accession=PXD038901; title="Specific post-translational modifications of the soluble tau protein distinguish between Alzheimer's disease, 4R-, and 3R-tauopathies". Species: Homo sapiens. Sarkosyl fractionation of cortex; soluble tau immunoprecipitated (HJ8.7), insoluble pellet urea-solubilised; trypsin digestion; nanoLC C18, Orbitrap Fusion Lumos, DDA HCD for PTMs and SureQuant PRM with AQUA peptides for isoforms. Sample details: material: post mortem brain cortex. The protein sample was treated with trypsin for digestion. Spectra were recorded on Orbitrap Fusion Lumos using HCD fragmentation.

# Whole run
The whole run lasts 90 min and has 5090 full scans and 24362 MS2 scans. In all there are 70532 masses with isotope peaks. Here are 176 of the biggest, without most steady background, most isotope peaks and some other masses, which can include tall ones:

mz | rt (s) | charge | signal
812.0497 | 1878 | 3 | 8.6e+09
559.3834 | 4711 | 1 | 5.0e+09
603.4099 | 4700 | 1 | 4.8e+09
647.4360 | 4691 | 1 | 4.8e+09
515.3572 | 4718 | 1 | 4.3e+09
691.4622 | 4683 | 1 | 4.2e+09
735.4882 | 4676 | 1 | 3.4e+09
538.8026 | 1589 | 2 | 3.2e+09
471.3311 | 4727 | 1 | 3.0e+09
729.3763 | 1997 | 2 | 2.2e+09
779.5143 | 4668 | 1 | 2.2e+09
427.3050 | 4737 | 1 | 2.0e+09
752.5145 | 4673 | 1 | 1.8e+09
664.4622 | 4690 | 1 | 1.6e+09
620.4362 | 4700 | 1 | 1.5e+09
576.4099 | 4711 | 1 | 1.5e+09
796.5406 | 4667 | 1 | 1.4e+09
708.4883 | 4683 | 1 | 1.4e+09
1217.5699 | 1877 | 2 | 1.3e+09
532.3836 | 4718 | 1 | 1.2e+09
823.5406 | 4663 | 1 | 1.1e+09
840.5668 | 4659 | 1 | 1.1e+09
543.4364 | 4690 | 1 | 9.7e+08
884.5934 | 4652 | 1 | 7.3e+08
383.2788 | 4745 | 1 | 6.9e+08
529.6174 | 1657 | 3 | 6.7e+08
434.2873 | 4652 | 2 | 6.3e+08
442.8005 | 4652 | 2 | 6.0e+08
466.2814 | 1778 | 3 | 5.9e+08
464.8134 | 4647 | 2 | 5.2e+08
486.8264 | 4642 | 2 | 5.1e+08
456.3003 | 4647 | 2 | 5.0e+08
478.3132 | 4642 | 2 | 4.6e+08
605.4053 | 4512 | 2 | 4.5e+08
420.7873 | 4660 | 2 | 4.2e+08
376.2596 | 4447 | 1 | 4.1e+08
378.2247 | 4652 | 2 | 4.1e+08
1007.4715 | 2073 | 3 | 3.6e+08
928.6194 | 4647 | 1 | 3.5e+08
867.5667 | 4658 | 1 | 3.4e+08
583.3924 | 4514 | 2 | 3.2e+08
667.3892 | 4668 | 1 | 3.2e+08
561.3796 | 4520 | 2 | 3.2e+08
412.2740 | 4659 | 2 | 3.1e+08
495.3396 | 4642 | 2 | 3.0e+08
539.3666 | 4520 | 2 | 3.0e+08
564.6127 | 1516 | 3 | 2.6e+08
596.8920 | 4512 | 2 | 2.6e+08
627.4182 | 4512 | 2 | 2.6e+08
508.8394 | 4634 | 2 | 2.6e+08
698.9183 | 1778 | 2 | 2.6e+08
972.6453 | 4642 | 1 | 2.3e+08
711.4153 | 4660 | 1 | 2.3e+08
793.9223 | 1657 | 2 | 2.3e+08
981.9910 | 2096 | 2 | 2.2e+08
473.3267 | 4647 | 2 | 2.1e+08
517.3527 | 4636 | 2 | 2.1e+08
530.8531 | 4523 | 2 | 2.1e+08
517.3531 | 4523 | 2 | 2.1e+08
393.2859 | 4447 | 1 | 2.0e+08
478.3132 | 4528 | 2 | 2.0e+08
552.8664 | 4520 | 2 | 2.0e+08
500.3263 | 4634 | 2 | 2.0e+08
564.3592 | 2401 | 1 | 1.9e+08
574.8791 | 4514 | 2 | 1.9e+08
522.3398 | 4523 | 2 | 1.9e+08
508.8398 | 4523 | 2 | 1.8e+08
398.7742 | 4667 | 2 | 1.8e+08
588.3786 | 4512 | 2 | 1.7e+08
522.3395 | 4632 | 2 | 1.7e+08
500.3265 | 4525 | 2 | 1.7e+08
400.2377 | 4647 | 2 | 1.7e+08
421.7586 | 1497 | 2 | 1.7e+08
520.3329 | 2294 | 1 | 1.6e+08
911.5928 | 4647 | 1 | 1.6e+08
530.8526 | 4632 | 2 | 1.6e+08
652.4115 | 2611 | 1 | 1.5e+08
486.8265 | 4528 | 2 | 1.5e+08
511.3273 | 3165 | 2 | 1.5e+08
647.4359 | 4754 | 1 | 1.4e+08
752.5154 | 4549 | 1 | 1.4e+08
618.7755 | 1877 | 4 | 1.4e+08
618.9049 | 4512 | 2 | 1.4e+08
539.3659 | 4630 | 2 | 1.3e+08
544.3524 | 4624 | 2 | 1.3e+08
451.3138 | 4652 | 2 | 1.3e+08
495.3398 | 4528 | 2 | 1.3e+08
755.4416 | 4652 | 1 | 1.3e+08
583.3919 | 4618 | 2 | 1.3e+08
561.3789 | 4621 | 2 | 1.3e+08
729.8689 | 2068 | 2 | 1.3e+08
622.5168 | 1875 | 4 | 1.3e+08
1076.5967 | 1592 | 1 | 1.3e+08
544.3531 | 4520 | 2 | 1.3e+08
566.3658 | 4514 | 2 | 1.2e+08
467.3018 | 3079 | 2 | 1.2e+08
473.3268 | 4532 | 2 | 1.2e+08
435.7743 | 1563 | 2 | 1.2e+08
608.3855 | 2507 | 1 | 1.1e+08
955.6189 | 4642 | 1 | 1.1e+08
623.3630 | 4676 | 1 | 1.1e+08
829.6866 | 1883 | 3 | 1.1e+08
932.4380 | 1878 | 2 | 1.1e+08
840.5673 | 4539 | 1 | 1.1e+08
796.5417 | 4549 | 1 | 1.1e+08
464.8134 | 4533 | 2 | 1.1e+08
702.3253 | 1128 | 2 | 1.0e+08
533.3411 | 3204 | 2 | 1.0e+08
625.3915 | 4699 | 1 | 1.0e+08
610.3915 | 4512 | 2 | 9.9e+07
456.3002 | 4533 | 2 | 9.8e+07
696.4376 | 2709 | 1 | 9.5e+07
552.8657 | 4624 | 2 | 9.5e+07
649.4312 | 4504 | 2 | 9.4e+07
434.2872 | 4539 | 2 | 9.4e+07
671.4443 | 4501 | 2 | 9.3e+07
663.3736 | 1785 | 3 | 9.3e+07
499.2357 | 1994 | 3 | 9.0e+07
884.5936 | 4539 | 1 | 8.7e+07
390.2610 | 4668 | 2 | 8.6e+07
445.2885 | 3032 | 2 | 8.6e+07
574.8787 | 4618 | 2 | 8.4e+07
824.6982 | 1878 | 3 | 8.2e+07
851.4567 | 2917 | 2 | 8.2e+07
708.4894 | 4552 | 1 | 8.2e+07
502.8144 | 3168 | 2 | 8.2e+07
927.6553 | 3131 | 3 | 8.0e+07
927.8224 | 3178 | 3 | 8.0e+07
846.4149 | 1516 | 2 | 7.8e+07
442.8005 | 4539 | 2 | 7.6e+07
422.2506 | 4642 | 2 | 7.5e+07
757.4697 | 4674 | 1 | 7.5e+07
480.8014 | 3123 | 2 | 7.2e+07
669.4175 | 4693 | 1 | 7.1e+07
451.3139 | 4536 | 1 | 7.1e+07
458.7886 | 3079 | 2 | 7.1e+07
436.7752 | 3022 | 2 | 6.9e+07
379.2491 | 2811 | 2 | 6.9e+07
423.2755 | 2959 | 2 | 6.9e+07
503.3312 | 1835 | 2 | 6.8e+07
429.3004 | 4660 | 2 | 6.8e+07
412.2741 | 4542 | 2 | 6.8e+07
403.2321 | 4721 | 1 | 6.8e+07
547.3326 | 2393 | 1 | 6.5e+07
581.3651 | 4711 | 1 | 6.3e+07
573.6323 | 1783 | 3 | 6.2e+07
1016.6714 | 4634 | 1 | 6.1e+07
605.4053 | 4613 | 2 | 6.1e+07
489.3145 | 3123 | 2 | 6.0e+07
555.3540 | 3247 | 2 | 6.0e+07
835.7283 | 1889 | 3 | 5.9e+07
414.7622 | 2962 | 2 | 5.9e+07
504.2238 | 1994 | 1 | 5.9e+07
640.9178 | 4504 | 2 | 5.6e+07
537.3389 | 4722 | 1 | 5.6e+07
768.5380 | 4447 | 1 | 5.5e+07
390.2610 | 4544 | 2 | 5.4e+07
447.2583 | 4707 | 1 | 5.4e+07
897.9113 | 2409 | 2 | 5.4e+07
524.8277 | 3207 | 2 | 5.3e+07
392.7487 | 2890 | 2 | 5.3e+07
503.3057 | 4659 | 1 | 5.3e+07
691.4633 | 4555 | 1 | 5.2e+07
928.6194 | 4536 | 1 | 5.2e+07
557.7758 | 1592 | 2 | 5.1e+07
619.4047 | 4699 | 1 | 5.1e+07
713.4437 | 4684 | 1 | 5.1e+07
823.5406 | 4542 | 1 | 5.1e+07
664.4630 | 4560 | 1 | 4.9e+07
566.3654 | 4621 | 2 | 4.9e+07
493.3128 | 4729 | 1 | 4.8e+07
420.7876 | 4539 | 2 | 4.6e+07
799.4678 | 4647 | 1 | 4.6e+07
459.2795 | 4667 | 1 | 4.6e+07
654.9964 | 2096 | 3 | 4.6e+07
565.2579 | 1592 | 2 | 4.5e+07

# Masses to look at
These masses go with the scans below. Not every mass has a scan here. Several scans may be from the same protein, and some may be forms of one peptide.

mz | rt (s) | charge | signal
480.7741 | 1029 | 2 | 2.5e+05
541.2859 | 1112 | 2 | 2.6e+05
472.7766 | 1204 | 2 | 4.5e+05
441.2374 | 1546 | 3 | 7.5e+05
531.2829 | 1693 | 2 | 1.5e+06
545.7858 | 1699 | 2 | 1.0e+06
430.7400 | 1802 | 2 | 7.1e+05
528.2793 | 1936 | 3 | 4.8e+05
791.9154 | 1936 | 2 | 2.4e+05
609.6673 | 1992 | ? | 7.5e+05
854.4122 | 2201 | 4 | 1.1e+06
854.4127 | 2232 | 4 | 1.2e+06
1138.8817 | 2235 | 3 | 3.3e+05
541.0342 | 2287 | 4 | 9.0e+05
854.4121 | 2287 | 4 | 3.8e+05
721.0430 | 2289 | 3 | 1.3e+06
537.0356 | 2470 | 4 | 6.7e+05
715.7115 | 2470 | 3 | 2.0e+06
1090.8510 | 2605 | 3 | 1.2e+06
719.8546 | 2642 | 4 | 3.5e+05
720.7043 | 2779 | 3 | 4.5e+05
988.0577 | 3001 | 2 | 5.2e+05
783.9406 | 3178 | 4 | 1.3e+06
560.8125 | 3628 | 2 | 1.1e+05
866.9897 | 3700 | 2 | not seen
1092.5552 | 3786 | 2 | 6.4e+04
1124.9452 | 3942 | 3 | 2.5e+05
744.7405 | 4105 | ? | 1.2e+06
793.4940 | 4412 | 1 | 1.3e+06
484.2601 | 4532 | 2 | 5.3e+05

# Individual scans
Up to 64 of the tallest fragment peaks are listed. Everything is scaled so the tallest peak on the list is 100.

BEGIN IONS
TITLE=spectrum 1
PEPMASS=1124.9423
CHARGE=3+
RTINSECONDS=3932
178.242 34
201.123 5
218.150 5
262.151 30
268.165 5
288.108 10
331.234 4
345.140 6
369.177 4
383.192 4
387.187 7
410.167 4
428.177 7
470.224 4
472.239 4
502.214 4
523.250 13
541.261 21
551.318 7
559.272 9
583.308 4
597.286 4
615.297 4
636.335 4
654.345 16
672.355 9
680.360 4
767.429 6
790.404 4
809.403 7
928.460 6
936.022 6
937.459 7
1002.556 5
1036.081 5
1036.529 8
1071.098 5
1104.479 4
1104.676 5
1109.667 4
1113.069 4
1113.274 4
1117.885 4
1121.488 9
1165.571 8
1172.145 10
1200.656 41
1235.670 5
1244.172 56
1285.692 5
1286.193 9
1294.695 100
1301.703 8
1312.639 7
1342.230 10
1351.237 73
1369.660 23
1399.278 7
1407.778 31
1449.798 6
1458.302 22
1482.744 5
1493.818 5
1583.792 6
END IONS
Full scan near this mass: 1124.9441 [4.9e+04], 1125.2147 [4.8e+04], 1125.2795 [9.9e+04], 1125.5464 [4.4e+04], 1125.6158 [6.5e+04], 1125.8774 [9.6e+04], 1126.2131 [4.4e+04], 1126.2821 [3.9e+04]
Peptide candidates:
1. LSADATLLTSGTTATVALLRDGIELVVASVGDSR | 90%
Source protein: Protein phosphatase Mn(2+)-dependent 1K (PPM1K, Q8N3J5)
Peaks accounted for: y26 2+ = 1294.695 | y27 2+ = 1351.237 | y25 2+ = 1244.172 | y24 2+ = 1200.656 | y28 2+ = 1407.778 | y2 = 262.151 | y29 2+ = 1458.302 | b6-H2O = 541.261 | b7-H2O = 654.345 | y23 2+ = 1172.145 | y27-H2O 2+ = 1342.230 | y26-NH3 2+ = 1286.193 | b7 = 672.355 | b6 = 559.272 | y13 = 1301.703 | y28-NH3 2+ = 1399.278 | b4 = 387.187 | y29-NH3 2+ = 1449.798 | int. SADA = 345.140 | b8-H2O = 767.429 | y21 2+ = 1071.098 | y30 2+ = 1493.818 | b2 = 201.123 | y25-NH3 2+ = 1235.670 | y26-H2O 2+ = 1285.692 | y10 = 1002.556 | y8 = 790.404 | b4-H2O = 369.177

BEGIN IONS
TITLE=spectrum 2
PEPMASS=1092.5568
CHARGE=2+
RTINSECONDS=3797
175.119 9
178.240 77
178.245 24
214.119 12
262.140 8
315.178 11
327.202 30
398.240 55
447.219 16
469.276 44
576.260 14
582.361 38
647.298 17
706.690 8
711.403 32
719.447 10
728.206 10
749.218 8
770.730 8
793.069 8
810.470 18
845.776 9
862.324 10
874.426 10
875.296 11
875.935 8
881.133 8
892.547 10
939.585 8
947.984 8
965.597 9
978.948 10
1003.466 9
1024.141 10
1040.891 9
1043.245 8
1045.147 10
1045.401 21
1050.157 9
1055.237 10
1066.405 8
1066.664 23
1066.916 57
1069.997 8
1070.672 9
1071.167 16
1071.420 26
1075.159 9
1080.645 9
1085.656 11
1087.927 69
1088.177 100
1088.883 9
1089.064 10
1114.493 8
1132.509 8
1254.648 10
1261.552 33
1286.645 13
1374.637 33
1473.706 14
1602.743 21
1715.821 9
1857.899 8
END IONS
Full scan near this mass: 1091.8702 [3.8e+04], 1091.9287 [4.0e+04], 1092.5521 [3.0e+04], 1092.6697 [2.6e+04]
Peptide candidates: no reliable match

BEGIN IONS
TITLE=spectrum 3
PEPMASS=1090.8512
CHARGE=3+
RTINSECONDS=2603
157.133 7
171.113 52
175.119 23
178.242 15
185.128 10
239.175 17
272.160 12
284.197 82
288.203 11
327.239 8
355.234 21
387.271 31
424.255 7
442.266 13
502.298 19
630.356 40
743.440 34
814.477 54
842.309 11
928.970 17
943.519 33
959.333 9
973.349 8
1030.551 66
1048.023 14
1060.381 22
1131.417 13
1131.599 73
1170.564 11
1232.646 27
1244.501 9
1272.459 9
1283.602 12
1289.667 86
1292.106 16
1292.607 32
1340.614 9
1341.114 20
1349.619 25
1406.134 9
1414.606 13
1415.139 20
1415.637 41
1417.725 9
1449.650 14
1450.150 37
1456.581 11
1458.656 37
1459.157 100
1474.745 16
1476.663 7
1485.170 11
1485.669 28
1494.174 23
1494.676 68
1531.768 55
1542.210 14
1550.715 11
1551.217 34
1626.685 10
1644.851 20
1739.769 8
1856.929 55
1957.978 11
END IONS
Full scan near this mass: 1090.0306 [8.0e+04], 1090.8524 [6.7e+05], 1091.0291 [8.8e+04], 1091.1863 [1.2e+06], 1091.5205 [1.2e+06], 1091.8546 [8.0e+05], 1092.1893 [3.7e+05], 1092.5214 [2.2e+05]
Peptide candidates:
1. AVLASMDNENMHTPDIGGQGTTSEAIQDVIR | 99%
Source protein: Isocitrate dehydrogenase [NAD] subunit gamma, mitochondrial (IDH3G, P51553)
Peaks accounted for: y27 2+ iso1 = 1459.157 | y12 = 1289.667 | b3 = 284.197 | y10 = 1131.599 | y28 2+ iso1 = 1494.676 | y9 = 1030.551 | y18 = 1856.929 | y15 = 1531.768 | y7 = 814.477 | b2 = 171.113 | y26 2+ iso1 = 1415.637 | y5 = 630.356 | y27 2+ = 1458.656 | y27-NH3 2+ = 1450.150 | y29 2+ iso1 = 1551.217 | y6 = 743.440 | y8 = 943.519 | y24 2+ iso1 = 1292.607 | y3 = 387.271 | y28-NH3 2+ = 1485.669 | y11 = 1232.646 | y25 2+ = 1349.619 | y28 2+ = 1494.174 | y1 = 175.119 | b4 = 355.234 | y25-NH3 2+ = 1341.114 | y26 2+ = 1415.139 | y16 = 1644.851 | y4 = 502.298 | y18 2+ = 928.970 | y24 2+ = 1292.106 | y14 = 1474.745 | y20 2+ = 1048.023 | y29-NH3 2+ = 1542.210 | y27-H2O 2+ = 1449.650 | b13 = 1414.606 | b5 = 442.266 | y24-NH3 2+ = 1283.602 | int. LAS = 272.160 | y2 = 288.203 | y22 2+ = 1170.564 | y28-H2O 2+ = 1485.170 | y19 = 1957.978 | y29 2+ = 1550.715 | int. LA = 185.128 | b15 = 1626.685 | y26-H2O 2+ = 1406.134 | y13 = 1417.725 | y25-H2O 2+ = 1340.614 | a4 = 327.239 | b16 = 1739.769 | b5-H2O = 424.255 | int. LA-CO = 157.133

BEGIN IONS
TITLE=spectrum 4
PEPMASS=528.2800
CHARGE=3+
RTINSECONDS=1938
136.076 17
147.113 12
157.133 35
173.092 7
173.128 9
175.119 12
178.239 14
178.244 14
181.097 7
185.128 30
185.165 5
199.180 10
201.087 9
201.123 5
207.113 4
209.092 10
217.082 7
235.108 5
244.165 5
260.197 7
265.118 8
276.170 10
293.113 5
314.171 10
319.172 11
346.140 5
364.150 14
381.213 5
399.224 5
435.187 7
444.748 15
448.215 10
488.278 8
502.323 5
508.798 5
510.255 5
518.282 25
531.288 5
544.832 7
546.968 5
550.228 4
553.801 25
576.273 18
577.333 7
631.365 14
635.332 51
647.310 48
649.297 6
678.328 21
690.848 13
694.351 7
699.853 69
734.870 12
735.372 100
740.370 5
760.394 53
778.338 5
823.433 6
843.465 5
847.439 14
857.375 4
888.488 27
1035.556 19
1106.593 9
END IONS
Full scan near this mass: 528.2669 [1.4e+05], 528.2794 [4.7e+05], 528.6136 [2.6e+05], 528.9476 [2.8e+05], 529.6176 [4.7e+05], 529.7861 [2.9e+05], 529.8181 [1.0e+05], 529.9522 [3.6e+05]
Peptide candidates:
1. IAEYAFKLAQESGR | 99%
Source protein: Isocitrate dehydrogenase [NAD] subunit gamma, mitochondrial (IDH3G, P51553)
Peaks accounted for: y13 2+ = 735.372 | y12 2+ = 699.853 | y7 = 760.394 | y11 2+ = 635.332 | y6 = 647.310 | a2 = 157.133 | b2 = 185.128 | y8 = 888.488 | y9 2+ = 518.282 | y10 2+ = 553.801 | y9 = 1035.556 | y5 = 576.273 | immonium Y = 136.076 | y8 2+ = 444.748 | int. AEY = 364.150 | y12-H2O 2+ = 690.848 | y1 = 175.119 | y3 = 319.172 | y4 = 448.215 | b3 = 314.171 | int. FK = 276.170 | y10 = 1106.593 | int. AE = 201.087 | int. EY-CO = 265.118 | int. ES = 217.082 | int. AE-CO = 173.092 | int. AEYA = 435.187 | b7 = 823.433 | int. YA = 235.108 | int. AEY-H2O = 346.140 | int. EY = 293.113 | int. YA-CO = 207.113

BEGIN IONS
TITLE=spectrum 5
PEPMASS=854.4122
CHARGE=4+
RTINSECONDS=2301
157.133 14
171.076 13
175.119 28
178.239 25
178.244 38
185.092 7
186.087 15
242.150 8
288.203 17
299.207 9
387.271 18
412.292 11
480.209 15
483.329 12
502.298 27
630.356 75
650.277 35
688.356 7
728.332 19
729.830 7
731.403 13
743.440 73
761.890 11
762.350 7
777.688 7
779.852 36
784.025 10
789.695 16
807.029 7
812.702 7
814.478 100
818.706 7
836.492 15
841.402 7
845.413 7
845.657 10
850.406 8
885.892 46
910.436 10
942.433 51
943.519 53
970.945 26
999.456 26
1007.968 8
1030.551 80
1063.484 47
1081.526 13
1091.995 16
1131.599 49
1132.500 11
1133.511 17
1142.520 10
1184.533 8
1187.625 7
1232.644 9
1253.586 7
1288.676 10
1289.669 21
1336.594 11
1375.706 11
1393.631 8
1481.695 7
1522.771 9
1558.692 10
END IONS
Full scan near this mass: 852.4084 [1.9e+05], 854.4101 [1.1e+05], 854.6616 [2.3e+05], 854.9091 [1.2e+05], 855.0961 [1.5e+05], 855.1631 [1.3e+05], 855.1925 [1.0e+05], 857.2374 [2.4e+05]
Compared with scan 3, this peptide measures about 144.09 Da heavier. Recurring here: that scan's y5, y6, y7, y8, y9, y10, y11 and y12. Moved by the same mass: that scan's b13 to 1558.692 (b14 here).
Peptide candidates:
1. KAVLASM[Oxidation]DNENMHTPDIGGQGTTSEAIQDVIR | 55%
2. KAVLASMDNENM[Oxidation]HTPDIGGQGTTSEAIQDVIR | 45%
These differ only in where the modification sits.
Source protein: Isocitrate dehydrogenase [NAD] subunit gamma, mitochondrial (IDH3G, P51553)
Peaks accounted for (first sequence): y7 = 814.478 | y9 = 1030.551 | y5 = 630.356 | y6 = 743.440 | y8 = 943.519 | b17 2+ = 942.433 | y10 = 1131.599 | b20 2+ = 1063.484 | b16 2+ = 885.892 | b14 2+ = 779.852 | y1 = 175.119 | y4 = 502.298 | b18 2+ = 970.945 | b19 2+ = 999.456 | y12 = 1289.669 | b21 3+ = 728.332 | y3 = 387.271 | b22-H2O 2+ = 1133.511 | y2 = 288.203 | b21 2+ = 1091.995 | int. GQ = 186.087 | b5 = 483.329 | b26 2+ = 1336.594 | b4 = 412.292 | b14 = 1558.692 | b22 2+ = 1142.520 | y11 = 1232.644 | b3 = 299.207 | int. IQ = 242.150 | b23-NH3 2+ = 1184.533

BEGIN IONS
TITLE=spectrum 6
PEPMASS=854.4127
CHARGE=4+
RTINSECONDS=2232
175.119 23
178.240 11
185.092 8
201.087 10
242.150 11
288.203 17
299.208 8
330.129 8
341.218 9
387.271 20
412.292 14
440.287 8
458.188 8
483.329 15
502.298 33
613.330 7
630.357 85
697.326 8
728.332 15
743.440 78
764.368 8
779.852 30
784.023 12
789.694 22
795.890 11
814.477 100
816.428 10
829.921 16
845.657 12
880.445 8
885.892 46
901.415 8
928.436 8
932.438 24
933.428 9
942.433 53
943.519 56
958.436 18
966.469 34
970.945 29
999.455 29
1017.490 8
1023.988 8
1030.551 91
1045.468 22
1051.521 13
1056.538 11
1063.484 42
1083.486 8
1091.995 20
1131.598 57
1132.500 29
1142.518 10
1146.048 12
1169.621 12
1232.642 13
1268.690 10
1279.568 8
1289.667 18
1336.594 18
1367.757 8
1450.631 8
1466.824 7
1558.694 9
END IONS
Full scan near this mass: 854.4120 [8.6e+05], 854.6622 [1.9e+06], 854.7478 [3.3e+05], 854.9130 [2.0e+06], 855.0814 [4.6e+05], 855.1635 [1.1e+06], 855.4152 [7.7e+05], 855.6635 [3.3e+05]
Relative to scan 3, this peptide measures about 144.09 Da heavier. The peaks in common include that scan's y5, y6, y7, y8, y9, y10, y11 and y12. Shifted by that mass: scan 3's b13 to 1558.694 (b14 here).
Peptide candidates:
1. KAVLASMDNENM[Oxidation]HTPDIGGQGTTSEAIQDVIR | 90%
2. KAVLASM[Oxidation]DNENMHTPDIGGQGTTSEAIQDVIR | 5%
These differ only in where the modification sits.
Source protein: Isocitrate dehydrogenase [NAD] subunit gamma, mitochondrial (IDH3G, P51553)
Peaks accounted for (first sequence): y7 = 814.477 | y9 = 1030.551 | y5 = 630.357 | y6 = 743.440 | y10 = 1131.598 | y8 = 943.519 | b17 2+ = 942.433 | b16 2+ = 885.892 | b20 2+ = 1063.484 | y4 = 502.298 | b14 2+ = 779.852 | b19 2+ = 999.455 | b18 2+ = 970.945 | y1 = 175.119 | b21 2+ = 1091.995 | y3 = 387.271 | b26 2+ = 1336.594 | y12 = 1289.667 | y2 = 288.203 | b21 3+ = 728.332 | b5 = 483.329 | b4 = 412.292 | y11 = 1232.642 | int. IQ = 242.150 | b22 2+ = 1142.518 | int. EA = 201.087 | b8 = 816.428 | b14 = 1558.694 | b17-H2O 2+ = 933.428 | y17 2+ = 880.445 | b3 = 299.208 | b21-NH3 2+ = 1083.486 | y5-NH3 = 613.330
Probably mixed in: GSLGGGFSSGGFSGGSFSR/2 at m/z 854.39, with y7 = 697.326 | y9 = 901.415 | y10 = 958.436 | y11 = 1045.468 | y12 = 1132.500 | y13 = 1279.568 | y16 = 1450.631

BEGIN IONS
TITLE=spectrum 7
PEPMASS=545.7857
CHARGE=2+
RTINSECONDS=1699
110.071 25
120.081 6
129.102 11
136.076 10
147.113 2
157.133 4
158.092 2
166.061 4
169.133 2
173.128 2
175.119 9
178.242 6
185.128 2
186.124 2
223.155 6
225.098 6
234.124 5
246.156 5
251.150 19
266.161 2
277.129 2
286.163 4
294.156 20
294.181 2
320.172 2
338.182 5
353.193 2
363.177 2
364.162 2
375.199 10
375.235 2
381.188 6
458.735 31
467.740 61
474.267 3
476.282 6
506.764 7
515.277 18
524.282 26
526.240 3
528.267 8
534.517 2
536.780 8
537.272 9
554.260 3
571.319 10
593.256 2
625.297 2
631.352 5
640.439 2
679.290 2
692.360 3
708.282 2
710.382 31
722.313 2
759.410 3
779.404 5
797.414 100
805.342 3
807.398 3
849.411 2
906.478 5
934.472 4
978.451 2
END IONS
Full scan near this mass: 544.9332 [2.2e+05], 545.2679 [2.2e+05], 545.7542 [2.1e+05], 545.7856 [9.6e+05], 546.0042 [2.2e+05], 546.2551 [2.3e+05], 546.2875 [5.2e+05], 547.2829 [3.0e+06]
Peptide candidates:
1. [Carbamyl]-LHSYATSIR | 85%
2. something else | 15%
Source protein: Isocitrate dehydrogenase [NAD] subunit gamma, mitochondrial (IDH3G, P51553)
Peaks accounted for: y7 = 797.414 | y8 2+ = 467.740 | y6 = 710.382 | immonium H = 110.071 | b2 = 294.156 | a1 = 129.102 | immonium Y = 136.076 | prec-NH3 2+ = 537.272 | y1 = 175.119 | prec-H2O 2+ = 536.780 | int. HS = 225.098 | b3 = 381.188 | y4 = 476.282 | y7-H2O = 779.404 | y8 = 934.472 | b4-H2O = 526.240 | y3 = 375.235 | a2 = 266.161 | y1-NH3 = 158.092 | b3-H2O = 363.177 | a3 = 353.193

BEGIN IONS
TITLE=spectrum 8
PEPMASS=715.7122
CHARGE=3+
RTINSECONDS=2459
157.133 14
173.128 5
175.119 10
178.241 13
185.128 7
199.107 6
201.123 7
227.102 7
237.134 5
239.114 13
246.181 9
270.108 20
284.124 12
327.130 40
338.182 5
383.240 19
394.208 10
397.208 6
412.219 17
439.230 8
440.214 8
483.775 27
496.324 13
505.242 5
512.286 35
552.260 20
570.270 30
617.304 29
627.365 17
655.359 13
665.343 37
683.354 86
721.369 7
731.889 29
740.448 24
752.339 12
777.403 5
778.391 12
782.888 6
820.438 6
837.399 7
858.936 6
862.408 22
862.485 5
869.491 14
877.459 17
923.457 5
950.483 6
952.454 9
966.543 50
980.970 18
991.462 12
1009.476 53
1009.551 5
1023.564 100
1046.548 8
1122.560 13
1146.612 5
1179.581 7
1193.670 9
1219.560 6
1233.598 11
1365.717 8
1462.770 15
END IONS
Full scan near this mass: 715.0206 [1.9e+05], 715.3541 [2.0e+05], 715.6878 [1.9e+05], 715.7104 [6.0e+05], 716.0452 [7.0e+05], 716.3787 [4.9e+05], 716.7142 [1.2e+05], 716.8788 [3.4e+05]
Peptide candidates:
1. HTVTMIPGDGIGPELMLHVK | 99%
Source protein: Isocitrate dehydrogenase [NAD] subunit gamma, mitochondrial (IDH3G, P51553)
Peaks accounted for: y9 = 1023.564 | b6 = 683.354 | b10 = 1009.476 | y8 = 966.543 | int. PGDG = 327.130 | b6-H2O = 665.343 | y9 2+ = 512.286 | b5 = 570.270 | y14 2+ = 731.889 | y8 2+ = 483.775 | y6 = 740.448 | int. PGD = 270.108 | b5-H2O = 552.260 | y3 = 383.240 | y5 = 627.365 | y14 = 1462.770 | y7 = 869.491 | a6 = 655.359 | y4 = 496.324 | b11 = 1122.560 | b2 = 239.114 | int. GPE = 284.124 | b10-H2O = 991.462 | y2 = 246.181 | b9 = 952.454 | y11 = 1193.670 | int. PGDGI = 440.214 | y13 = 1365.717 | b4 = 439.230 | int. TV = 201.123 | b12 = 1179.581 | int. PE = 227.102 | int. PELMLH = 721.369 | int. IGPE = 397.208 | b18 2+ = 950.483 | int. PE-CO = 199.107 | int. HV = 237.134 | int. TV-CO = 173.128 | b3 = 338.182 | b10 2+ = 505.242

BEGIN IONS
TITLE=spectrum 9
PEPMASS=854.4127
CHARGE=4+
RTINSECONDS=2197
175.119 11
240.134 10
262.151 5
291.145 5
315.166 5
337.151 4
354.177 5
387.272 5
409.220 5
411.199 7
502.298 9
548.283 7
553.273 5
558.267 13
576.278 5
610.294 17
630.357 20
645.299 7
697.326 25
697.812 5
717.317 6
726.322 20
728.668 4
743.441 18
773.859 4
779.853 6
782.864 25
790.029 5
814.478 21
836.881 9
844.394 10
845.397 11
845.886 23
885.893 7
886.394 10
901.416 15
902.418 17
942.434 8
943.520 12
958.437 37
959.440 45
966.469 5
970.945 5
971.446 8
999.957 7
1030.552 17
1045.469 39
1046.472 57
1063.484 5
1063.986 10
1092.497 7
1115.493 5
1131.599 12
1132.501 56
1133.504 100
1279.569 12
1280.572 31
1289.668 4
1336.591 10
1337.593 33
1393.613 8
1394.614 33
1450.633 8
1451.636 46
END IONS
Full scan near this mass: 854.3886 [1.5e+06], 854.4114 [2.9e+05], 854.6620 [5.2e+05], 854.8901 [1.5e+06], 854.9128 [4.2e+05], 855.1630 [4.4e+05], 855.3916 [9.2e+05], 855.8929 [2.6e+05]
The same precursor as scan 6. A modification may sit on another residue here, which would move the fragments between the two sites. The peaks in common include that scan's y4, y5, y6, y7, y8, y9, y10 and y12.
Peptide candidates:
1. KAVLASM[Oxidation]DNENMHTPDIGGQGTTSEAIQDVIR | 50%
2. KAVLASMDNENM[Oxidation]HTPDIGGQGTTSEAIQDVIR | 40%
These differ only in where the modification sits.
Source protein: Isocitrate dehydrogenase [NAD] subunit gamma, mitochondrial (IDH3G, P51553)
Peaks accounted for (first sequence): y7 = 814.478 | y5 = 630.357 | y6 = 743.441 | y9 = 1030.552 | y10 = 1131.599 | y8 = 943.520 | y1 = 175.119 | b20 2+ iso1 = 1063.986 | b16 2+ iso1 = 886.394 | b26 2+ = 1336.591 | y4 = 502.298 | b17 2+ = 942.434 | b18 2+ iso1 = 971.446 | b16 2+ = 885.893 | b14 2+ = 779.853 | b18 2+ = 970.945 | b20 2+ = 1063.484 | y3 = 387.272 | y12 = 1289.668
Probably mixed in: GSLGGGFSSGGFSGGSFSR/2 at m/z 854.39, with y2 = 262.151 | b4 = 315.166 | y3 = 409.220 | y5 = 553.273 | b7 = 576.278 | y6 = 610.294 | y7 = 697.326 | y8 = 844.394 | y9 = 901.416 | y10 = 958.437 | y11 = 1045.469 | y12 = 1132.501 | y13 = 1279.569 | y15 = 1393.613 | y16 = 1450.633

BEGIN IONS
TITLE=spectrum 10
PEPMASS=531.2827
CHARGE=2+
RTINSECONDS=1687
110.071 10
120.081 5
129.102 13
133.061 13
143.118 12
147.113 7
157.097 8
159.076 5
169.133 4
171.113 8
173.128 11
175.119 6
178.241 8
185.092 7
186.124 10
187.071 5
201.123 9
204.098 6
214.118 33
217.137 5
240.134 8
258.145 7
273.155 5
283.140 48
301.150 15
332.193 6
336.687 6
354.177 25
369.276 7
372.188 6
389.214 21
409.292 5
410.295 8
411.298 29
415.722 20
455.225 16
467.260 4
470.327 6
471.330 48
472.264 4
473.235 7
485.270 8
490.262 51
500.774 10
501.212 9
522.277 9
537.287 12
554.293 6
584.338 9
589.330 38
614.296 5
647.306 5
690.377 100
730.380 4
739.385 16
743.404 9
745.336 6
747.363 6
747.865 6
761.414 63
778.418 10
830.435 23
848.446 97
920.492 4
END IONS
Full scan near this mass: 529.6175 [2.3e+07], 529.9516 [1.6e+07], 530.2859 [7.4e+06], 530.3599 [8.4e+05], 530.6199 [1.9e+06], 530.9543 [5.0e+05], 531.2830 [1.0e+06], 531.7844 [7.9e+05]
Peptide candidates:
1. [Carbamyl]-GLSATVTGGQK | 90%
Source protein: Myelin proteolipid protein (PLP1, P60201)
Peaks accounted for: y7 = 690.377 | y9 = 848.446 | y8 = 761.414 | y5 = 490.262 | b3-H2O = 283.140 | y6 = 589.330 | b2 = 214.118 | b4-H2O = 354.177 | y9-H2O = 830.435 | y4 = 389.214 | y9-H2O 2+ = 415.722 | b5-H2O = 455.225 | b3 = 301.150 | y1-H2O = 129.102 | int. LS-CO = 173.128 | a2 = 186.124 | prec-H2O 2+ = 522.277 | y8-H2O = 743.404 | int. LS = 201.123 | y2-NH3 = 258.145 | b5 = 473.235 | y1 = 147.113 | b4 = 372.188 | b6-H2O = 554.293 | y3 = 332.193 | y7-H2O 2+ = 336.687 | int. SA = 159.076 | a3 = 273.155 | y10-H2O 2+ = 472.264

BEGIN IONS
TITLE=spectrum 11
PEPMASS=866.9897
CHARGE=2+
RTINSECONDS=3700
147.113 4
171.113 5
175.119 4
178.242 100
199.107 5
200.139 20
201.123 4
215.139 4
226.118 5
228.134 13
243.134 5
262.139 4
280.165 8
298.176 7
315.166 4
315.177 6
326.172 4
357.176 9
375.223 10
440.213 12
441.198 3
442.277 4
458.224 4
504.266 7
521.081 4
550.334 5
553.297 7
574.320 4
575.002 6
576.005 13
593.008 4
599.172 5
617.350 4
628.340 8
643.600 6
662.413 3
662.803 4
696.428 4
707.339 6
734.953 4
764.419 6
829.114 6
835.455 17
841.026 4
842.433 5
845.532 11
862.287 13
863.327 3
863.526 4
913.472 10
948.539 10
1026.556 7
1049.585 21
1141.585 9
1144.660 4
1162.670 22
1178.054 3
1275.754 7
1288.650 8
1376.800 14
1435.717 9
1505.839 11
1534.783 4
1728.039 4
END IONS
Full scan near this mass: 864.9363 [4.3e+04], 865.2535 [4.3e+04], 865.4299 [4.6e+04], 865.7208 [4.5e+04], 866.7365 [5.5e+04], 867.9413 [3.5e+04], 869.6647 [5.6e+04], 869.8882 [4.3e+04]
Peptide candidates:
1. NLETLLTLAFLEIDK | 99%
Source protein: Protein phosphatase Mn(2+)-dependent 1K (PPM1K, Q8N3J5)
Peaks accounted for: y10 = 1162.670 | y9 = 1049.585 | a2 = 200.139 | y7 = 835.455 | y12 = 1376.800 | b2 = 228.134 | b4-H2O = 440.213 | y13 = 1505.839 | y3 = 375.223 | y8 = 948.539 | b3 = 357.176 | y4 = 504.266 | b5-H2O = 553.297 | y11 = 1275.754 | y6 = 764.419 | y10-H2O = 1144.660 | y5 = 617.350 | b4 = 458.224 | y1 = 147.113 | y2 = 262.139 | b4-NH3 = 441.198

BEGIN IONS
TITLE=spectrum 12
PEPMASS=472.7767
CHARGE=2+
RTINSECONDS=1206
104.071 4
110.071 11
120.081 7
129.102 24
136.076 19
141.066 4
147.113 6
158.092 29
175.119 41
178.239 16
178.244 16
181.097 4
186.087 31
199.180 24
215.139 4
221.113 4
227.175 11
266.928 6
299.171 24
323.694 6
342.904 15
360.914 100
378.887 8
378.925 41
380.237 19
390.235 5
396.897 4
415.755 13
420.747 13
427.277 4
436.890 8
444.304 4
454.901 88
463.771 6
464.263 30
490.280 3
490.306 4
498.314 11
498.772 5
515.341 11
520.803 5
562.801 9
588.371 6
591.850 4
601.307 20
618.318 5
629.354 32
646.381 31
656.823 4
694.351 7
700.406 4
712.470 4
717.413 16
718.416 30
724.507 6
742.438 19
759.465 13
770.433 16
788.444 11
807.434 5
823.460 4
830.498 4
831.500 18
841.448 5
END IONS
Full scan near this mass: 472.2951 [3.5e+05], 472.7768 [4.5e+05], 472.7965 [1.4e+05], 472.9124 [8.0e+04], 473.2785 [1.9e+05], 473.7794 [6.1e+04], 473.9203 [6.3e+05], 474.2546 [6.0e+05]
Peptide candidates:
1. NAIMAIRR | 99%
Source protein: Isocitrate dehydrogenase [NAD] subunit gamma, mitochondrial (IDH3G, P51553)
Peaks accounted for: y1 = 175.119 | y5-NH3 = 629.354 | b2 = 186.087 | y5 = 646.381 | prec-NH3 2+ = 464.263 | a2 = 158.092 | b3 = 299.171 | y6-NH3 = 742.438 | y6 2+ = 380.237 | b7 = 770.433 | y7 2+ = 415.755 | y6 = 759.465 | y4 = 515.341 | y4-NH3 = 498.314 | y5 2+ = 323.694 | prec-H2O 2+ = 463.771 | y7 = 830.498 | y3 = 444.304 | y3-NH3 = 427.277

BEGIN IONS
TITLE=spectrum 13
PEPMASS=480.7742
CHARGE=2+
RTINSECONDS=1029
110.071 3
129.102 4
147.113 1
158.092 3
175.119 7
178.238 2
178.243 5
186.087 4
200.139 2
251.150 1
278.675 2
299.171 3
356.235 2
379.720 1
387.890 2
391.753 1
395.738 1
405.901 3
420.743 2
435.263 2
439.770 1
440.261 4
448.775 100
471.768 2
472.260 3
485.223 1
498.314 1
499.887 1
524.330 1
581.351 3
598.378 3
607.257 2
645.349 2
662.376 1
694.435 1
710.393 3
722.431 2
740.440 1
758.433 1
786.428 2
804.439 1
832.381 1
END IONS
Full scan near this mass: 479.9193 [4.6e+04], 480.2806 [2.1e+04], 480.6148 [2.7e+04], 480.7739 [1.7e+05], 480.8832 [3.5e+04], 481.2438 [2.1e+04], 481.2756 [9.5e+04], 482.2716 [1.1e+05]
Against scan 12, the neutral mass is about 16.00 Da heavier. Recurring here: that scan's b2, b3 and y1. Shifted by that mass: scan 12's b7 to 786.428, y5 to 662.376.
Peptide candidates:
1. NAIM[Oxidation]AIRR | 90%
Source protein: Isocitrate dehydrogenase [NAD] subunit gamma, mitochondrial (IDH3G, P51553)
Peaks accounted for: prec-CH4SO 2+ = 448.775 | y1 = 175.119 | b2 = 186.087 | b3 = 299.171 | a2 = 158.092 | prec-NH3 2+ = 472.260 | y5-CH4SO = 598.378 | b7-CH4SO = 722.431 | b7 = 786.428 | y5-NH3 = 645.349 | prec-H2O 2+ = 471.768 | y5 = 662.376 | y6-NH3 = 758.433 | y4-NH3 = 498.314 | y6-NH3 2+ = 379.720

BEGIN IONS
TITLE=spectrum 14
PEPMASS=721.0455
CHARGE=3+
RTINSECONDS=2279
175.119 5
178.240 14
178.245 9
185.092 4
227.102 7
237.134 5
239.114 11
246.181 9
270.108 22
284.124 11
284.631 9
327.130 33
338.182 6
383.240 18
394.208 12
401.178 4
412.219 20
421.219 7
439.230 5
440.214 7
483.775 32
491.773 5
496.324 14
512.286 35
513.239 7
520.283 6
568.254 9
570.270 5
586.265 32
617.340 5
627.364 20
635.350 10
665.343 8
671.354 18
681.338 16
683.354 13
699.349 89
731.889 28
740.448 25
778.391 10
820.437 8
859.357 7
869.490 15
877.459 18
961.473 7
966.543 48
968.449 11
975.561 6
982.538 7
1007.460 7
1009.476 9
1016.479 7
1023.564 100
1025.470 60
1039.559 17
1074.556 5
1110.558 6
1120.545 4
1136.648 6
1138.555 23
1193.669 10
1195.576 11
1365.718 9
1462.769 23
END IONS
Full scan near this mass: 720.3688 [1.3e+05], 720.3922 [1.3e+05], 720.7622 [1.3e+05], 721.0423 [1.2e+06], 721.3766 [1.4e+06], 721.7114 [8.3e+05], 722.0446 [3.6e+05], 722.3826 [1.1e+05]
Compared with scan 8, this peptide measures about 16.00 Da heavier. Recurring here: scan 8's y8, y8 2+, y9, y9 2+, y11, y13, y14 and y14 2+. Shifted by that mass, divided by the ion's charge: that scan's b5 to 586.265, b6 to 699.349, b9 to 968.449, b10 to 1025.470, b10 2+ to 513.239.
Peptide candidates:
1. HTVTM[Oxidation]IPGDGIGPELMLHVK | 99%
Source protein: Isocitrate dehydrogenase [NAD] subunit gamma, mitochondrial (IDH3G, P51553)
Peaks accounted for: y9 = 1023.564 | b6 = 699.349 | b10 = 1025.470 | y8 = 966.543 | y9 2+ = 512.286 | int. PGDG = 327.130 | b5 = 586.265 | y8 2+ = 483.775 | y14 2+ = 731.889 | y6 = 740.448 | y14 = 1462.769 | b11 = 1138.555 | int. PGD = 270.108 | y5 = 627.364 | y3 = 383.240 | a6 = 671.354 | b6-H2O = 681.338 | y7 = 869.490 | y4 = 496.324 | b9 = 968.449 | b12 = 1195.576 | b2 = 239.114 | int. GPE = 284.124 | b7-H2O = 778.391 | y11 = 1193.669 | b6-CH4SO = 635.350 | b5-H2O = 568.254 | y13 = 1365.718 | y2 = 246.181 | b5-H2O 2+ = 284.631 | int. PGDGI = 440.214 | b10-H2O = 1007.460 | b10-CH4SO = 961.473 | b4-H2O = 421.219 | int. PE = 227.102 | b10 2+ = 513.239 | y10 = 1136.648 | b3 = 338.182 | a11 = 1110.558 | b11-CH4SO = 1074.556 | b4 = 439.230 | int. HV = 237.134 | b11-H2O = 1120.545

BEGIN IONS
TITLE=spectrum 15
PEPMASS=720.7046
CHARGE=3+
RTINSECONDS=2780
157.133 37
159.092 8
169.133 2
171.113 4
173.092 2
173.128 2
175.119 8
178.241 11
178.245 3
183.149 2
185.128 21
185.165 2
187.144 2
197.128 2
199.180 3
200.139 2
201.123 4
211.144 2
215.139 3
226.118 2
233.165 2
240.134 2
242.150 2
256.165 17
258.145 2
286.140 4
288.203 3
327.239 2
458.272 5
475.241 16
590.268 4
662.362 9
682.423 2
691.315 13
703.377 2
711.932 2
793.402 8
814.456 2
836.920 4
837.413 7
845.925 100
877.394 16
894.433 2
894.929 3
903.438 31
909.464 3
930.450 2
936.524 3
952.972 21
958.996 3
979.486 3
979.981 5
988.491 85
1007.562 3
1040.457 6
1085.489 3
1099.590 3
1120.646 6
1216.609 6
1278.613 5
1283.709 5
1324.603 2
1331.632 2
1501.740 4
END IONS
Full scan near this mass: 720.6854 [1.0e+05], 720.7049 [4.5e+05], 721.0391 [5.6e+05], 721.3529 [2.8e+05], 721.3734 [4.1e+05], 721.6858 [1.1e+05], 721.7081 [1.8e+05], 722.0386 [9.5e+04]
Peptide candidates:
1. AIAVDPIRGNLYWTDWNR | 99%
Source protein: Nidogen-2 (NID2, Q14112)
Peaks accounted for: y13 2+ = 845.925 | y16 2+ = 988.491 | a2 = 157.133 | y14 2+ = 903.438 | y15 2+ = 952.972 | b2 = 185.128 | b3 = 256.165 | y6 = 877.394 | y3 = 475.241 | y5 = 691.315 | y1 = 175.119 | immonium W = 159.092 | y13-NH3 2+ = 837.413 | b11 = 1120.646 | y7 = 1040.457 | b12 = 1283.709 | y16-NH3 2+ = 979.981 | y4 = 590.268 | y13-H2O 2+ = 836.920 | int. AVD = 286.140 | int. AV = 171.113 | y16-H2O 2+ = 979.486 | b10 = 1007.562 | y14-NH3 2+ = 894.929 | int. PI-CO = 183.149 | y10 = 1324.603 | int. PI = 211.144 | y14-H2O 2+ = 894.433

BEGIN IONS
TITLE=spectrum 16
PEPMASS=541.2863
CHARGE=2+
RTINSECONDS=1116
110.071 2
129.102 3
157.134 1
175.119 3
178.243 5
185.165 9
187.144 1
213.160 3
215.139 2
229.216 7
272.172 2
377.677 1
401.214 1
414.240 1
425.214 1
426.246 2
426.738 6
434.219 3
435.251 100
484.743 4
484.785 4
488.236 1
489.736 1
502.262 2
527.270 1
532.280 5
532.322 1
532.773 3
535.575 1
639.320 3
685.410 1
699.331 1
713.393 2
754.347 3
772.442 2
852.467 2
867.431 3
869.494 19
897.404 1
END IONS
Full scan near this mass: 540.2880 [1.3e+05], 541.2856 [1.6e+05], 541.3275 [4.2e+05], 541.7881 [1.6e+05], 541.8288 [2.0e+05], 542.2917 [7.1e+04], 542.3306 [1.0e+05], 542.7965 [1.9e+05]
Peptide candidates:
1. LTIDHTPER | 99%
Source protein: Protein phosphatase Mn(2+)-dependent 1K (PPM1K, Q8N3J5)
Peaks accounted for: prec-H2O 2+ = 532.280 | y8 2+ = 484.743 | prec-NH3 2+ = 532.773 | y1 = 175.119 | y7 2+ = 434.219 | y6 = 754.347 | y5 = 639.320 | y7 = 867.431 | y4 = 502.262 | immonium H = 110.071 | b2 = 215.139 | y7-H2O 2+ = 425.214 | y6 2+ = 377.677 | a2 = 187.144 | y3 = 401.214

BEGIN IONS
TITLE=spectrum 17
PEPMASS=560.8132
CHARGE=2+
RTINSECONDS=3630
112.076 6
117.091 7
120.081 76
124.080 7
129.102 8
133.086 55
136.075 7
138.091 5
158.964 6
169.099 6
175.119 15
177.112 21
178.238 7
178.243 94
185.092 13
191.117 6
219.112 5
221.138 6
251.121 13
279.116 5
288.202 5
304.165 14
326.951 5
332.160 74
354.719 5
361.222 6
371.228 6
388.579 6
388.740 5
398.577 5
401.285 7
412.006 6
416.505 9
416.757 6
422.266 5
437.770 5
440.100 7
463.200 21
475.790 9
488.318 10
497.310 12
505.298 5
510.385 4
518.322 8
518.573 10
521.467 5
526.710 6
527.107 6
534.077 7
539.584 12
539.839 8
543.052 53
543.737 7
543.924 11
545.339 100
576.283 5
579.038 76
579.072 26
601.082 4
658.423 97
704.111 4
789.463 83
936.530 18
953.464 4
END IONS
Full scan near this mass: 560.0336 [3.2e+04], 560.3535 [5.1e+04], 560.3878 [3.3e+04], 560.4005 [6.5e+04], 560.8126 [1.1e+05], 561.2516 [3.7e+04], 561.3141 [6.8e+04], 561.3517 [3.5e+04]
Peptide candidates:
1. [Acetyl]-AAFMLGSLLR | 99%
Source protein: Small ribosomal subunit protein uS14m (MRPS14, O60783)
Peaks accounted for: y5 = 545.339 | y6 = 658.423 | y7 = 789.463 | immonium F = 120.081 | b3 = 332.160 | b4 = 463.200 | y8 = 936.530 | y1 = 175.119 | a3 = 304.165 | int. FM-CO = 251.121 | b2 = 185.092 | y4 = 488.318 | y3 = 401.285 | int. AF-CO = 191.117 | int. LGSL = 371.228 | int. FM = 279.116 | b5 = 576.283 | y2 = 288.202 | int. AF = 219.112

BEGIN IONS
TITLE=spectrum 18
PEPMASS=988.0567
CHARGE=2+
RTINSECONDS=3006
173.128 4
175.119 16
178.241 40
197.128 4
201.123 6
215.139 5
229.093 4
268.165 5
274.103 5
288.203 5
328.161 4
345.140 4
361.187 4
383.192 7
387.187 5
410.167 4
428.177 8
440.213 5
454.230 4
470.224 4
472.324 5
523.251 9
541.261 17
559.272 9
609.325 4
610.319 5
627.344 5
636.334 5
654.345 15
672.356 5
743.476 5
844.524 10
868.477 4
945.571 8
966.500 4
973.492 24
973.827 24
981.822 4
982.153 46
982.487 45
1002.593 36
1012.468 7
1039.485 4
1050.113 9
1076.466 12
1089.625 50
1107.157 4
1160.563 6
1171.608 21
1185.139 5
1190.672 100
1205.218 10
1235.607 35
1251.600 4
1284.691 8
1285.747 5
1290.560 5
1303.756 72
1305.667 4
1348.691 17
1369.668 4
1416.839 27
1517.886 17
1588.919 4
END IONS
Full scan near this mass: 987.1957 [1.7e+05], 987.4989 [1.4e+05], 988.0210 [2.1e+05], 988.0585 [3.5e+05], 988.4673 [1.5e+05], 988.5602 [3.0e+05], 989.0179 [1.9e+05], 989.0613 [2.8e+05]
Relative to scan 1, the neutral mass is about 1397.71 Da lighter. Shared peaks include scan 1's b2, b4, b6 and b7.
Peptide candidates:
1. LSADATLLTSGTTATVALLR | 99%
Source protein: Protein phosphatase Mn(2+)-dependent 1K (PPM1K, Q8N3J5)
Peaks accounted for: y12 = 1190.672 | y13 = 1303.756 | y11 = 1089.625 | y10 = 1002.593 | y14 = 1416.839 | b6-H2O = 541.261 | y15 = 1517.886 | y1 = 175.119 | b7-H2O = 654.345 | y8 = 844.524 | b6 = 559.272 | y9 = 945.571 | b2 = 201.123 | y13-H2O = 1285.747 | y7 = 743.476 | b7 = 672.356 | int. TL = 215.139 | y4 = 472.324 | b5-H2O = 440.213 | b4 = 387.187 | y2 = 288.203 | int. SAD = 274.103 | int. TL-H2O = 197.128 | y16 = 1588.919 | int. SADA = 345.140 | b9-H2O = 868.477 | a2 = 173.128

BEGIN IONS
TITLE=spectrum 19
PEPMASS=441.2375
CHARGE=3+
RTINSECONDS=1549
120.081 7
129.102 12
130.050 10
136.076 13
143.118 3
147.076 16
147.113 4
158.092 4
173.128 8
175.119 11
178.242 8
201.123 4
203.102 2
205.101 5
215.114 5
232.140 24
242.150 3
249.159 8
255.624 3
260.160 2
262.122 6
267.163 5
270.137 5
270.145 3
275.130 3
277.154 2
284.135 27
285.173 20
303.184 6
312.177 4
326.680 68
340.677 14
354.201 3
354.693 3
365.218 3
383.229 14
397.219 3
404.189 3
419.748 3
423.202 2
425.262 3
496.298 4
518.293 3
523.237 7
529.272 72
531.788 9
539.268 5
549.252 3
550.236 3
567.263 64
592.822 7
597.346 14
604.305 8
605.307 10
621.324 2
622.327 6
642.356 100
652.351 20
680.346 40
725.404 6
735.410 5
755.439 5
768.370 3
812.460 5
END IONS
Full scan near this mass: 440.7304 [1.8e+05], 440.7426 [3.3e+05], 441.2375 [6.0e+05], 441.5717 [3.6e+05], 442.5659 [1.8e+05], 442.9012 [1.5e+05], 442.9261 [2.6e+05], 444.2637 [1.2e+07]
Peptide candidates:
1. KVDWLTEKM[Oxidation]R | 30%
2. something else | 70%
Source protein: Eukaryotic initiation factor 4A-III (EIF4A3, P38919), if the peptide is right
Peaks accounted for: b5 = 642.356 | b4 = 529.272 | y5 = 680.346 | y5 2+ = 340.677 | y1 = 175.119 | b6-H2O = 725.404 | y1-NH3 = 158.092 | y6 2+ = 397.219 | y6-CH4SO 2+ = 365.218

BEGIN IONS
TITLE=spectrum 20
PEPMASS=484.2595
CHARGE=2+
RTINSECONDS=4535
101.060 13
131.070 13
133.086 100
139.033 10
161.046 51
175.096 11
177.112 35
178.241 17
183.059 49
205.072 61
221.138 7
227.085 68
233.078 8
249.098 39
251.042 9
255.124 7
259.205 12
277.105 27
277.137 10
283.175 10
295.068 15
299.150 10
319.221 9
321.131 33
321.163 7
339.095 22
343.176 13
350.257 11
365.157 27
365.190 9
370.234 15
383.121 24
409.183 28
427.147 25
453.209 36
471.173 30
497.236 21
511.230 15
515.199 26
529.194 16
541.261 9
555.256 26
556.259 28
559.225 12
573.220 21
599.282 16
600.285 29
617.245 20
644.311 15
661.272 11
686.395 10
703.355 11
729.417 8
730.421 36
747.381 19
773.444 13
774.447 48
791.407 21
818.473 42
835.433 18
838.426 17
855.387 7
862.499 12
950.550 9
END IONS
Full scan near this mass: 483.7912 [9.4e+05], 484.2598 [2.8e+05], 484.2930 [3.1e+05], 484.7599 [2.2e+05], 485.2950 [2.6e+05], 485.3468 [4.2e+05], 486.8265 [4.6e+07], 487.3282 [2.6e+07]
Peptide candidates: no confident match

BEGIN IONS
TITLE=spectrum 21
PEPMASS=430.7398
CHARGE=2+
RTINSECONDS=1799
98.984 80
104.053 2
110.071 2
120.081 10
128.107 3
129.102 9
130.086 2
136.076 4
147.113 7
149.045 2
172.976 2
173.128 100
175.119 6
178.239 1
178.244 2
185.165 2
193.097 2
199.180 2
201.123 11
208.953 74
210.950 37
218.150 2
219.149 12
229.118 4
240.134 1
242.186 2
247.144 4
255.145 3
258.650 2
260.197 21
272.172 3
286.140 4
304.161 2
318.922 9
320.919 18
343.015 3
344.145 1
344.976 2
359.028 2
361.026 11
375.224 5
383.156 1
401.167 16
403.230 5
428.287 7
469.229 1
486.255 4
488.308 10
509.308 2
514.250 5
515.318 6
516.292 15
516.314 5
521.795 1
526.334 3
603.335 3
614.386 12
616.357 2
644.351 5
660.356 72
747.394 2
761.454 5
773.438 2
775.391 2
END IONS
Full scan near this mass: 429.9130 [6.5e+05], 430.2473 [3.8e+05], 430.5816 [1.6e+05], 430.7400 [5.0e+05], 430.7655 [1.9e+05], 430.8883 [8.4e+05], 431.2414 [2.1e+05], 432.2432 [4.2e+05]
Peptide candidates:
1. SIGDLDLK | 99%
Source protein: Protein phosphatase Mn(2+)-dependent 1K (PPM1K, Q8N3J5)
Peaks accounted for: a2 = 173.128 | y6 = 660.356 | y2 = 260.197 | int. GDLD = 401.167 | b2 = 201.123 | y4 = 488.308 | y1-H2O = 129.102 | y1 = 147.113 | y3 = 375.224 | b5 = 486.255 | int. IGD = 286.140 | y5 = 603.335 | y2-H2O = 242.186 | y1-NH3 = 130.086 | y7 = 773.438 | b3-H2O = 240.134 | int. DLD = 344.145

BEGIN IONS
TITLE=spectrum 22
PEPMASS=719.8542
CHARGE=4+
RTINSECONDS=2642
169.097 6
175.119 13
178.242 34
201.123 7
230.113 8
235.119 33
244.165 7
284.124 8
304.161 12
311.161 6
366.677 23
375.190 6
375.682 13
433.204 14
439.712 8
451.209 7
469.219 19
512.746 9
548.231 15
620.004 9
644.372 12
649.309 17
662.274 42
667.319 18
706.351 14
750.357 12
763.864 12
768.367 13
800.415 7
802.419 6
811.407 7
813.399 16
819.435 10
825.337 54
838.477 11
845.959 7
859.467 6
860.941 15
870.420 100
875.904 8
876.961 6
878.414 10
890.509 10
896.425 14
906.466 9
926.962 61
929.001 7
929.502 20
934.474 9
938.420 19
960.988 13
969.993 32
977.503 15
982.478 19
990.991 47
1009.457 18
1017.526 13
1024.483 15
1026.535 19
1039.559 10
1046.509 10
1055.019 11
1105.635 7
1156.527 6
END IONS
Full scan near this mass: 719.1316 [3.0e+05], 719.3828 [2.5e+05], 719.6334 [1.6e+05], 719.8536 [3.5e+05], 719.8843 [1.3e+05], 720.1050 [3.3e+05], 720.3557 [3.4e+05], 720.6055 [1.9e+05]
Peptide candidates:
1. HPSFPTTQQLNVDRVFALYNDEER | 99%
Source protein: Nidogen-2 (NID2, Q14112)
Peaks accounted for: y14 2+ = 870.420 | y15 2+ = 926.962 | y6 = 825.337 | y16 2+ = 990.991 | y5 = 662.274 | b2 = 235.119 | b17 2+ = 969.993 | y7 = 938.420 | y16-NH3 2+ = 982.478 | b18 2+ = 1026.535 | b4 = 469.219 | y8 = 1009.457 | b6 = 667.319 | b6-H2O = 649.309 | y13 2+ = 813.399 | y4 = 548.231 | b9 = 1024.483 | b15 2+ = 860.941 | y3 = 433.204 | y11 2+ = 706.351 | b8 = 896.425 | b7-H2O 2+ = 375.682 | b17-H2O 2+ = 960.988 | y1 = 175.119 | b18-H2O 2+ = 1017.526 | b7 = 768.367 | b7-H2O = 750.357 | y2 = 304.161 | y12 2+ = 763.864 | y17 2+ = 1055.019 | b8-H2O = 878.414 | y17-NH3 2+ = 1046.509 | b16 2+ = 934.474 | b9 2+ = 512.746 | int. TQ = 230.113 | b8-H2O 2+ = 439.712 | b14 2+ = 811.407 | b4-H2O = 451.209 | y9 = 1156.527

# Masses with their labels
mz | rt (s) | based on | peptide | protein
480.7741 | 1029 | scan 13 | NAIM[Oxidation]AIRR | IDH3G
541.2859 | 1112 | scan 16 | LTIDHTPER | PPM1K
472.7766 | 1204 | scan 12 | NAIMAIRR | IDH3G
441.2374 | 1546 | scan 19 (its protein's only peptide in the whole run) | KVDWLTEKM[Oxidation]R (only a guess) | EIF4A3, if the peptide is right (rests on one peptide)
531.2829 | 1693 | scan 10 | [Carbamyl]-GLSATVTGGQK | PLP1
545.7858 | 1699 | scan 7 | [Carbamyl]-LHSYATSIR | IDH3G
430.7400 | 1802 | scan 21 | SIGDLDLK | PPM1K
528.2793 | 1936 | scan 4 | IAEYAFKLAQESGR | IDH3G
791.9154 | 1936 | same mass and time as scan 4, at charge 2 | IAEYAFKLAQESGR | IDH3G
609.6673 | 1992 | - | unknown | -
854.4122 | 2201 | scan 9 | KAVLASM[Oxidation]DNENMHTPDIGGQGTTSEAIQDVIR (site uncertain) | IDH3G
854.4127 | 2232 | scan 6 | KAVLASMDNENM[Oxidation]HTPDIGGQGTTSEAIQDVIR (site uncertain) | IDH3G
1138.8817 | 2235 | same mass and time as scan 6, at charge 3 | KAVLASMDNENM[Oxidation]HTPDIGGQGTTSEAIQDVIR (site uncertain) | IDH3G
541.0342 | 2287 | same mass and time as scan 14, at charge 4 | HTVTM[Oxidation]IPGDGIGPELMLHVK | IDH3G
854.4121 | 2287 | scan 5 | KAVLASM[Oxidation]DNENMHTPDIGGQGTTSEAIQDVIR (site uncertain) | IDH3G
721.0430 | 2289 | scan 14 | HTVTM[Oxidation]IPGDGIGPELMLHVK | IDH3G
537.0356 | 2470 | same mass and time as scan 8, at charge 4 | HTVTMIPGDGIGPELMLHVK | IDH3G
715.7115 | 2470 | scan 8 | HTVTMIPGDGIGPELMLHVK | IDH3G
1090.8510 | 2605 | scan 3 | AVLASMDNENMHTPDIGGQGTTSEAIQDVIR | IDH3G
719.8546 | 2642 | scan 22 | HPSFPTTQQLNVDRVFALYNDEER | NID2
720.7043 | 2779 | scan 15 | AIAVDPIRGNLYWTDWNR | NID2
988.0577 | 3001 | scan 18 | LSADATLLTSGTTATVALLR | PPM1K
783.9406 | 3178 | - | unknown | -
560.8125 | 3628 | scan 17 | [Acetyl]-AAFMLGSLLR | MRPS14
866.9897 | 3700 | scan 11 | NLETLLTLAFLEIDK | PPM1K
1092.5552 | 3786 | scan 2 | unknown | -
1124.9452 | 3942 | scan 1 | LSADATLLTSGTTATVALLRDGIELVVASVGDSR | PPM1K
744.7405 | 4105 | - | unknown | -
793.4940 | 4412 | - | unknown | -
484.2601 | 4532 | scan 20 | unknown | -

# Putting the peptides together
- Scans 1, 11, 16, 18 and 21: 5 peptides of Protein phosphatase Mn(2+)-dependent 1K (PPM1K, Q8N3J5). These scans cover residues 155-169, 177-210, 222-230 and 263-270 of its 372 residues.
- Scans 3, 4, 5, 6, 7, 8, 9, 12, 13 and 14: 6 peptides of Isocitrate dehydrogenase [NAD] subunit gamma, mitochondrial (IDH3G, P51553). These scans cover residues 55-74, 102-109, 200-213 and 341-381 of its 393 residues.
- Scans 15 and 22: 2 peptides of Nidogen-2 (NID2, Q14112). These scans cover residues 715-738 and 1233-1250 of its 1375 residues.